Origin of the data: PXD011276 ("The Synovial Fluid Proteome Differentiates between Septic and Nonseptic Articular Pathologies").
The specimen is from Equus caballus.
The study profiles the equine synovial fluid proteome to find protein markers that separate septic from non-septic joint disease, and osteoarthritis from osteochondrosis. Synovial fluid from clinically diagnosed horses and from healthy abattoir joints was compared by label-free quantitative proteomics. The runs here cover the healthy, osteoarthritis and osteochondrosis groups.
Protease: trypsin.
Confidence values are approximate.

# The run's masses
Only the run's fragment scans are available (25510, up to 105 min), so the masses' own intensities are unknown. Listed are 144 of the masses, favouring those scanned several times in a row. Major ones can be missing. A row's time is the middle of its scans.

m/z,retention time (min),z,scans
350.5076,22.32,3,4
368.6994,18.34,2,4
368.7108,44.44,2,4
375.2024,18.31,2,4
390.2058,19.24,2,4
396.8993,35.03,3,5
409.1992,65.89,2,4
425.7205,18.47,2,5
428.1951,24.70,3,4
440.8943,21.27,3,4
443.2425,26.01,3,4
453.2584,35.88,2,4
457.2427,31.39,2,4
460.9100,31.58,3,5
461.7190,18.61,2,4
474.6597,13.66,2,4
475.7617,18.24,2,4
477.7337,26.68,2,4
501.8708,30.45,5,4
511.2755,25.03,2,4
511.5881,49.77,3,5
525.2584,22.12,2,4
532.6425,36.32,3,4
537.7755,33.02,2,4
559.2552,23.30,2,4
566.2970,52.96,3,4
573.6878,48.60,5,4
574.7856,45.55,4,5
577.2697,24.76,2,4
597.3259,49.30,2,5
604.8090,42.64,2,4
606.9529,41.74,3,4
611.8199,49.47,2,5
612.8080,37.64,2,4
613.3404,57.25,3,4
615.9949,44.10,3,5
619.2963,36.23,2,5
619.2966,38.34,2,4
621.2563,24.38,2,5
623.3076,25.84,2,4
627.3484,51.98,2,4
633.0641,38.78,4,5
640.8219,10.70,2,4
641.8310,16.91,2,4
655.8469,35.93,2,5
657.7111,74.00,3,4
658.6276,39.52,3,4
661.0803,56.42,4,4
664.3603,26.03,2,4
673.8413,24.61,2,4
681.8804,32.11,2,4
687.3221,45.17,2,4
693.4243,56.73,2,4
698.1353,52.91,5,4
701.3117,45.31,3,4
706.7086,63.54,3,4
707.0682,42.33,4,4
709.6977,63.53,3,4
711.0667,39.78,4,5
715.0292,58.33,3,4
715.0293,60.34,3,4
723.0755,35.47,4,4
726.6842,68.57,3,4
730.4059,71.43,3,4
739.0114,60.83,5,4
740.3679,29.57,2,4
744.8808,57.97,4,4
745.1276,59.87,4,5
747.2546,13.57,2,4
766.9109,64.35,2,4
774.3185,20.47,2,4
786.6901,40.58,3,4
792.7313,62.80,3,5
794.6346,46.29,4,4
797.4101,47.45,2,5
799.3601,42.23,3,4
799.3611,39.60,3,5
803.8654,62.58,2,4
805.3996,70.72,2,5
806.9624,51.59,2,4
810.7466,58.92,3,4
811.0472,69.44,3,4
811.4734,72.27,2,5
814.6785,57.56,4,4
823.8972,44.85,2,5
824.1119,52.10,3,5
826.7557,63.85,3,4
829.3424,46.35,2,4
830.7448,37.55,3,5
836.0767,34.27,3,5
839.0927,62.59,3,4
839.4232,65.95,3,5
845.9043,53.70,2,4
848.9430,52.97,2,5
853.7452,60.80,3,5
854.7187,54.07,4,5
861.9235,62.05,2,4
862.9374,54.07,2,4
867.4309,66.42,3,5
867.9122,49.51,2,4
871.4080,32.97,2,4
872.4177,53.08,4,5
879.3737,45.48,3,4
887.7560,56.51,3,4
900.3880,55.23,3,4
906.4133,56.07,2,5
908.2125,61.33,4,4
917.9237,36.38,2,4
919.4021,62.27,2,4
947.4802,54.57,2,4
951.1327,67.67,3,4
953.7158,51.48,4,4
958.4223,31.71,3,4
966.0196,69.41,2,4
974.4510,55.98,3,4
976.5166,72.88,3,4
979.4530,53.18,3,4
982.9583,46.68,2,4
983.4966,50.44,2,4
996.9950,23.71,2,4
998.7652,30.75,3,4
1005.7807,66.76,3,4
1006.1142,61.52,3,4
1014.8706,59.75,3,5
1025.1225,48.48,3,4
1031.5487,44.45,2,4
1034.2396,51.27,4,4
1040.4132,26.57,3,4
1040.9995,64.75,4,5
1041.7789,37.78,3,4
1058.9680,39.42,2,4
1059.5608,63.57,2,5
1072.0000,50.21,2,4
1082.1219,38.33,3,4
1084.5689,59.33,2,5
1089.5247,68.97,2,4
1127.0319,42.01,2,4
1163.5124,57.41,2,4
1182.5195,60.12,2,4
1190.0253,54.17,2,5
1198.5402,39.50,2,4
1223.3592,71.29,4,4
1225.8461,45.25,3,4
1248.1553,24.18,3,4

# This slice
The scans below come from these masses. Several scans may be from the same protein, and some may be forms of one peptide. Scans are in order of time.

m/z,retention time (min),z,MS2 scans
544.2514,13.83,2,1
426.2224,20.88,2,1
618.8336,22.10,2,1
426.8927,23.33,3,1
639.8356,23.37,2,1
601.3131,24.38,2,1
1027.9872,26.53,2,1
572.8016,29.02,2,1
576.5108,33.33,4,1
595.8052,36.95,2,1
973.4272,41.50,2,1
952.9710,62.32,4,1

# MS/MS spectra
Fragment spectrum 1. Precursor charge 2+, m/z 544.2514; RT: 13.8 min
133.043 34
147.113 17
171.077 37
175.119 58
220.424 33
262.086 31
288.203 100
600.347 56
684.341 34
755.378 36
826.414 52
Match: TC[+57.0215]AAGSHDLR
Estimated probability: 99%
Assignments: 288.203 -> y2; 175.119 -> y1; 826.414 -> y8; 755.378 -> y7; 684.341 -> y6; 133.043 -> imm. C(cam); 262.086 -> b2

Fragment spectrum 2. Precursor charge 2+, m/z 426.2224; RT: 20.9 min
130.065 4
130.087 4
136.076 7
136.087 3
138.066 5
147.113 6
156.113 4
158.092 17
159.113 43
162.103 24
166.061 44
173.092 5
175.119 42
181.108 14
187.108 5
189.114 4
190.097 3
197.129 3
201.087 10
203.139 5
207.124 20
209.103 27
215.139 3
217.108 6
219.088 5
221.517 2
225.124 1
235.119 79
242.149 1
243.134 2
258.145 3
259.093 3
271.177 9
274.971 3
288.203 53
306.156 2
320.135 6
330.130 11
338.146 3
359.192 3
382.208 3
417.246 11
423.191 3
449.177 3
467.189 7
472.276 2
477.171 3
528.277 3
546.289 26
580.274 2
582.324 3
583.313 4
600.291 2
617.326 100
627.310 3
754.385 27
Match: PHAEELR
Estimated probability: 99%
Assignments: 617.326 -> y5; 235.119 -> b2; 288.203 -> y2; 175.119 -> y1; 754.385 -> y6; 209.103 -> internal-HA; 546.289 -> y4; 207.124 -> a2; 158.092 -> y1-NH3; 181.108 -> internal-HA-CO; 417.246 -> y3; 330.130 -> internal-AEE; 201.087 -> internal-AE; 271.177 -> y2-NH3; 467.189 -> internal-HAEE; 320.135 -> internal-HAE-H2O; 217.108 -> b2-H2O; 173.092 -> internal-AE-CO; 215.139 -> internal-EL-CO; 259.093 -> internal-EE; 528.277 -> y4-H2O; 338.146 -> internal-HAE; 243.134 -> internal-EL; 306.156 -> b3; 225.124 -> internal-EL-H2O

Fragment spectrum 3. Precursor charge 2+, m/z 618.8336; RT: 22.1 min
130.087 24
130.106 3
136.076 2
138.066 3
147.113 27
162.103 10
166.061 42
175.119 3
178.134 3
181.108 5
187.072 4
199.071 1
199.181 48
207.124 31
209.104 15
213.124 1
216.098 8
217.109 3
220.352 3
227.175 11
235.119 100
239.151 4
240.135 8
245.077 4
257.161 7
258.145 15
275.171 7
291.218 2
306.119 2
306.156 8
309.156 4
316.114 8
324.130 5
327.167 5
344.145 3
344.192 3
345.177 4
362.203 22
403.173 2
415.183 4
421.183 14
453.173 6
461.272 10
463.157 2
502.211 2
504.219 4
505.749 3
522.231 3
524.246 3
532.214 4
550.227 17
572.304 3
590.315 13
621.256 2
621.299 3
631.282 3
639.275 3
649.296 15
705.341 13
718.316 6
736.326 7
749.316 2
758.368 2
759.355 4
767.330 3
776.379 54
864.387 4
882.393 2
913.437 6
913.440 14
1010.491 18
Match: LLPHADEVSQK
Estimated probability: 99%
Assignments: 235.119 -> internal-PH; 199.181 -> a2; 207.124 -> internal-PH-CO; 147.113 -> y1; 130.087 -> y1-NH3; 362.203 -> y3; 1010.491 -> y9; 550.227 -> internal-PHADE; 258.145 -> y2-NH3; 209.104 -> internal-HA; 649.296 -> internal-PHADEV; 421.183 -> internal-PHAD; 705.341 -> y6; 590.315 -> y5; 227.175 -> b2; 461.272 -> y4; 306.156 -> internal-PHA; 316.114 -> internal-ADE; 216.098 -> internal-SQ; 257.161 -> y2-H2O; 275.171 -> y2; 453.173 -> internal-HADE; 913.437 -> y8; 324.130 -> internal-HAD; 181.108 -> internal-HA-CO; 415.183 -> internal-ADEV; 187.072 -> internal-AD; 245.077 -> internal-DE; 759.355 -> y7-NH3; 345.177 -> y3-NH3; 572.304 -> y5-H2O; 344.145 -> internal-DEV; 344.192 -> y3-H2O; 505.749 -> y9^2

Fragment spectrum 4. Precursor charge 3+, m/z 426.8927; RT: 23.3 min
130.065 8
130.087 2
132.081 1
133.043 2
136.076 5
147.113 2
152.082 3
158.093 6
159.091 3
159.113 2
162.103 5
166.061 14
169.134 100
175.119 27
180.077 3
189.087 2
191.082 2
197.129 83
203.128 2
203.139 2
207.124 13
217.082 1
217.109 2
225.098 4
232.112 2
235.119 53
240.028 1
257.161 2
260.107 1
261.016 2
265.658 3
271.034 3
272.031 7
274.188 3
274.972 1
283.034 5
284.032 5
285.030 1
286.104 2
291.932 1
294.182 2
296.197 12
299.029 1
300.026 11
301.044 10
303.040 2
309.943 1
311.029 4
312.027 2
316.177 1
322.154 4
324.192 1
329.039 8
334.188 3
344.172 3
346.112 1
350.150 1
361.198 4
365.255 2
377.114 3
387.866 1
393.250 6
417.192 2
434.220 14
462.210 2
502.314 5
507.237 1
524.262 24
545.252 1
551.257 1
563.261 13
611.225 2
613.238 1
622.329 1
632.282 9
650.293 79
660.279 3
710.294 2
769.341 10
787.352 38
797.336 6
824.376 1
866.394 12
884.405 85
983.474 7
Match: VPVVPHSEC[+57.0215]VR
Estimated probability: 99%
Assignments: 169.134 -> a2; 884.405 -> y7; 197.129 -> b2; 650.293 -> y5; 235.119 -> internal-PH; 787.352 -> y6; 175.119 -> y1; 434.220 -> y3; 563.261 -> y4; 207.124 -> internal-PH-CO; 296.197 -> b3; 866.394 -> y7-H2O; 769.341 -> y6-H2O; 632.282 -> y5-H2O; 983.474 -> y8; 393.250 -> internal-PVVP; 158.093 -> y1-NH3; 322.154 -> internal-PHS; 225.098 -> internal-HS; 274.188 -> y2; 377.114 -> internal-SEC[+57.0215]; 334.188 -> internal-VPH; 257.161 -> y2-NH3; 133.043 -> imm. C(cam); 710.294 -> internal-PHSEC[+57.0215]V; 417.192 -> y3-NH3; 189.087 -> internal-SE-CO; 611.225 -> internal-PHSEC[+57.0215]; 232.112 -> internal-C[+57.0215]V-CO; 545.252 -> y4-H2O; 217.082 -> internal-SE; 260.107 -> internal-C[+57.0215]V

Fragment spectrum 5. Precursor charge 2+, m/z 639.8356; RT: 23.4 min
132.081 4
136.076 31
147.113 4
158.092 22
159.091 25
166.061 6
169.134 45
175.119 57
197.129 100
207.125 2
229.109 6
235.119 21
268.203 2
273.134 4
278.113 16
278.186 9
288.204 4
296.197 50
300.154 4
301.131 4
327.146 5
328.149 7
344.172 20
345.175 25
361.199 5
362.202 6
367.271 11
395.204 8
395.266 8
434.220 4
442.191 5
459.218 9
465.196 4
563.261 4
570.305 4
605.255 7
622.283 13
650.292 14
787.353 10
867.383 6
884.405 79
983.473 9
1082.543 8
Same neutral mass as scan 4, at another charge and at about the same time. Shared peaks include that scan's b3, y1, y3, y4, y5, y6, y7 and y8.
Match: VPVVPHSEC[+57.0215]VR
Estimated probability: 99%
Assignments: 197.129 -> b2; 884.405 -> y7; 175.119 -> y1; 296.197 -> b3; 169.134 -> a2; 158.092 -> y1-NH3; 235.119 -> internal-PH; 650.292 -> y5; 367.271 -> a4; 787.353 -> y6; 983.473 -> y8; 278.186 -> b3-H2O; 395.266 -> b4; 1082.543 -> y9; 867.383 -> y7-NH3; 434.220 -> y3; 563.261 -> y4; 268.203 -> a3; 207.125 -> internal-PH-CO

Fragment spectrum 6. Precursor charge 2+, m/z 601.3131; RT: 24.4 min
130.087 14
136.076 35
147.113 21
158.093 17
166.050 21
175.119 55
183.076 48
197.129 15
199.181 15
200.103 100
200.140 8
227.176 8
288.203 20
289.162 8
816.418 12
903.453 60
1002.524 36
Match: AQVSAQAEQ[+0.9840]LR
Estimated probability: 60%
Next best: AQVSAQ[+0.9840]AEQLR (35%)
Positional isomers that this scan does not fully resolve.
Assignments, taking the likeliest candidate: 200.103 -> b2; 903.453 -> y8; 175.119 -> y1; 183.076 -> b2-NH3; 1002.524 -> y9; 288.203 -> y2; 158.093 -> y1-NH3; 816.418 -> y7

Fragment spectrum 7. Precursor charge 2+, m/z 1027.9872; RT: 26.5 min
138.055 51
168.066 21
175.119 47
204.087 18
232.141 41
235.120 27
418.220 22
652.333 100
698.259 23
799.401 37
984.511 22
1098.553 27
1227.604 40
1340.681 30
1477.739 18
Match: QC[+57.0215]TSTHLENGKFPHWGR
Estimated probability: 75%
Assignments: 652.333 -> y5; 175.119 -> y1; 232.141 -> y2; 1227.604 -> y10; 799.401 -> y6; 1340.681 -> y11; 235.120 -> internal-PH; 1098.553 -> y9; 698.259 -> b6-NH3; 418.220 -> y3; 984.511 -> y8; 1477.739 -> y12

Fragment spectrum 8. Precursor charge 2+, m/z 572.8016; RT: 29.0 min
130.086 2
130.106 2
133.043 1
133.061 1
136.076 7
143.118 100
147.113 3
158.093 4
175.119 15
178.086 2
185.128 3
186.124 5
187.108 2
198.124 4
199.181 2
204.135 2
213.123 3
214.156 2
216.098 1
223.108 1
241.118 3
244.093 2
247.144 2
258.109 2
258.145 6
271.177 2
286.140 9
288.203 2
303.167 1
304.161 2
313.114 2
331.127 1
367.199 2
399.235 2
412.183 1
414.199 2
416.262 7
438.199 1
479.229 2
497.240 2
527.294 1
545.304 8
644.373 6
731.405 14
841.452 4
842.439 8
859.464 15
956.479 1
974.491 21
Match: [+57.0215]-IDQSVEQLR
Estimated probability: 85%
Assignments: 143.118 -> a1; 974.491 -> y8; 859.464 -> y7; 175.119 -> y1; 731.405 -> y6; 286.140 -> b2; 842.439 -> y7-NH3; 545.304 -> y4; 416.262 -> y3; 258.145 -> a2; 644.373 -> y5; 158.093 -> y1-NH3; 841.452 -> y7-H2O; 399.235 -> y3-NH3; 258.109 -> internal-EQ; 244.093 -> internal-DQ; 288.203 -> y2; 271.177 -> y2-NH3; 313.114 -> internal-DQS-H2O; 187.108 -> internal-SV; 414.199 -> b3; 216.098 -> internal-QS; 956.479 -> y8-H2O; 527.294 -> y4-H2O; 331.127 -> internal-DQS

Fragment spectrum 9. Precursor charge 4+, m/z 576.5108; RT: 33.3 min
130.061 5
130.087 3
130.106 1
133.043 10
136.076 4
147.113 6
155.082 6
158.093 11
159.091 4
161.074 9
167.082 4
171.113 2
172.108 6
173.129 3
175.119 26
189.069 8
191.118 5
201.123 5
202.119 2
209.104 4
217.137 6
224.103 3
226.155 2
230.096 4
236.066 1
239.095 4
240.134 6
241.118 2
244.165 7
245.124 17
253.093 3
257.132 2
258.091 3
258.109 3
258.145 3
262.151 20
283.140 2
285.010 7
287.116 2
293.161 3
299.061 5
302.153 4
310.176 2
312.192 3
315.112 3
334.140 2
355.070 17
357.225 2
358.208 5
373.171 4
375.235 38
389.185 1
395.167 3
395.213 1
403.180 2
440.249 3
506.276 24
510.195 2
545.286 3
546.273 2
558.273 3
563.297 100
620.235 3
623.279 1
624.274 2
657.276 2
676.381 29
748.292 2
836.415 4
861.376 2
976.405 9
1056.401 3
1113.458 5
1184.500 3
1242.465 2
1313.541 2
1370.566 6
Match: KEDSC[+57.0215]QLDHAEGPC[+57.0215]LGMISR
Estimated probability: 99%
Assignments: 563.297 -> y5; 375.235 -> y3; 676.381 -> y6; 175.119 -> y1; 506.276 -> y4; 262.151 -> y2; 245.124 -> y2-NH3; 158.093 -> y1-NH3; 133.043 -> imm. C(cam); 976.405 -> b8; 161.074 -> internal-GM-CO; 189.069 -> internal-GM; 240.134 -> b2-H2O; 155.082 -> internal-GP; 1370.566 -> b12; 1113.458 -> b9; 201.123 -> internal-IS; 358.208 -> y3-NH3; 302.153 -> internal-LGM; 230.096 -> internal-PC[+57.0215]-CO; 836.415 -> y7; 209.104 -> internal-HA; 373.171 -> b3; 253.093 -> internal-DH; 258.109 -> internal-AEG; 258.091 -> internal-PC[+57.0215]; 315.112 -> internal-GPC[+57.0215]; 173.129 -> internal-IS-CO; 545.286 -> y5-H2O; 258.145 -> b2; 1184.500 -> b10; 395.167 -> internal-HAEG; 620.235 -> b5; 748.292 -> b6; 171.113 -> internal-LG; 657.276 -> b11^2; 546.273 -> y5-NH3; 861.376 -> b7; 357.225 -> y3-H2O; 1313.541 -> b11; 241.118 -> b2-NH3; 389.185 -> internal-GMIS

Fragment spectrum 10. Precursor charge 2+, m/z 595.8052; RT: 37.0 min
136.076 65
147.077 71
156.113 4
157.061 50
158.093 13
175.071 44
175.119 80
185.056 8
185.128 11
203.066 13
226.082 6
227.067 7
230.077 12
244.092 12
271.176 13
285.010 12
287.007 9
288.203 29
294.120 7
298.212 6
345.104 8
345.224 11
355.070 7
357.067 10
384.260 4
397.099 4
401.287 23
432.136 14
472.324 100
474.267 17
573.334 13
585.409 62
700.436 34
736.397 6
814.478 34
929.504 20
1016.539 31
Match: SSSDNDIALLR
Estimated probability: 99%
Assignments: 472.324 -> y4; 175.119 -> y1; 147.077 -> a2; 585.409 -> y5; 157.061 -> b2-H2O; 175.071 -> b2; 700.436 -> y6; 814.478 -> y7; 1016.539 -> y9; 288.203 -> y2; 401.287 -> y3; 929.504 -> y8; 432.136 -> internal-SDND; 271.176 -> y2-NH3; 158.093 -> y1-NH3; 203.066 -> internal-SD; 230.077 -> internal-DN; 244.092 -> b3-H2O; 185.128 -> internal-IA; 185.056 -> internal-SD-H2O; 345.104 -> internal-DND; 298.212 -> internal-IAL; 384.260 -> y3-NH3

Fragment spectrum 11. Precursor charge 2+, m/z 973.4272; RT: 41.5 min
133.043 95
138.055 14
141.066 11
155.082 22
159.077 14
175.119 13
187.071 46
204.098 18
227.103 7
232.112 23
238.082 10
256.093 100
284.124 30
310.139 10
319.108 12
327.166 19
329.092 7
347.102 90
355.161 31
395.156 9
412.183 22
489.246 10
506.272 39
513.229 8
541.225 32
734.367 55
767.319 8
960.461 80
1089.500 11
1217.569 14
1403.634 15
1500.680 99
Match: GEC[+57.0215]VPGEQEPEPMPFSR
Estimated probability: 99%
Assignments: 1500.680 -> y13; 133.043 -> imm. C(cam); 347.102 -> b3; 960.461 -> y8; 734.367 -> y6; 187.071 -> b2; 506.272 -> y4; 541.225 -> internal-PGEQE; 355.161 -> internal-QEP; 284.124 -> internal-PGE; 155.082 -> internal-PG; 412.183 -> internal-PGEQ; 1403.634 -> y12; 1217.569 -> y10; 159.077 -> a2; 175.119 -> y1; 319.108 -> a3; 1089.500 -> y9; 489.246 -> y4-NH3; 329.092 -> b3-H2O; 227.103 -> internal-EP

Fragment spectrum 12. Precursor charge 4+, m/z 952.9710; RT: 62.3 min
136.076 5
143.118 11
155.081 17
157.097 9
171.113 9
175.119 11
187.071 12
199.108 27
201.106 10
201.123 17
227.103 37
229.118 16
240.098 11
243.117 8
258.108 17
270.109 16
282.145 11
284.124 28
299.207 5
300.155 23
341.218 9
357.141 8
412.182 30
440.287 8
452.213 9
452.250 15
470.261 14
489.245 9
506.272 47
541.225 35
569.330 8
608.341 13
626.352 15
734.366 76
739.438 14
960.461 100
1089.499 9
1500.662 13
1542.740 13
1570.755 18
Compared with scan 11, the neutral mass is about 1863.02 Da heavier. The peaks in common include that scan's y1, y4, y6, y8 and y9.
Match: EVALGVGIPGDSIVTLADRGEC[+57.0215]VPGEQEPEPMPFSR
Estimated probability: 90%
Assignments: 960.461 -> y8; 734.366 -> y6; 506.272 -> y4; 227.103 -> internal-EP; 541.225 -> internal-PGEQE; 412.182 -> internal-PGEQ; 284.124 -> internal-PGE; 199.108 -> internal-EP-CO; 300.155 -> b3; 155.081 -> internal-PG; 201.123 -> a2; 258.108 -> internal-EQ; 270.109 -> internal-PGD; 229.118 -> b2; 452.250 -> b5-H2O; 626.352 -> b7; 739.438 -> b8; 470.261 -> b5; 608.341 -> b7-H2O; 187.071 -> internal-AD; 175.119 -> y1; 240.098 -> internal-EQ-H2O; 143.118 -> internal-VA-CO; 282.145 -> b3-H2O; 489.245 -> y4-NH3; 157.097 -> internal-GV; 1089.499 -> y9; 171.113 -> internal-VA; 341.218 -> internal-VALG; 569.330 -> b6; 357.141 -> internal-PGDS

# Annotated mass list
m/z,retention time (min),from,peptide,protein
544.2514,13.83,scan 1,TC[+57.0215]AAGSHDLR,MINPP1
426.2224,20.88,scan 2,PHAEELR,APOA4
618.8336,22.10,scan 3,LLPHADEVSQK,APOA4
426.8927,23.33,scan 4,VPVVPHSEC[+57.0215]VR,PROC
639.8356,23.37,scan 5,VPVVPHSEC[+57.0215]VR,PROC
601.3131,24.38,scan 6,AQVSAQAEQ[+0.9840]LR (site uncertain),APOA4
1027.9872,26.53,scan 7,QC[+57.0215]TSTHLENGKFPHWGR (uncertain),-
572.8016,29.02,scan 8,[+57.0215]-IDQSVEQLR,APOA4
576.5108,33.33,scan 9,KEDSC[+57.0215]QLDHAEGPC[+57.0215]LGMISR,AMBP
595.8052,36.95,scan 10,SSSDNDIALLR,PROC
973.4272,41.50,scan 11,GEC[+57.0215]VPGEQEPEPMPFSR,AMBP
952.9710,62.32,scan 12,EVALGVGIPGDSIVTLADRGEC[+57.0215]VPGEQEPEPMPFSR,AMBP

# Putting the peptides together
- Scans 2, 3, 6 and 8: 4 peptides of Apolipoprotein A-IV (APOA4, A0A5F5PEE6). These scans cover residues 113-123, 137-154 and 212-220 of its 381 residues.
- Scans 4, 5 and 10: 2 peptides of Vitamin K-dependent protein C (PROC, A0A3Q2HDL4). These scans cover residues 315-325 and 382-392 of its 478 residues.
- Scans 9, 11 and 12: 3 peptides of Protein AMBP (AMBP, A0A5F5PEG5). These scans cover residues 167-202 and 227-246 of its 352 residues.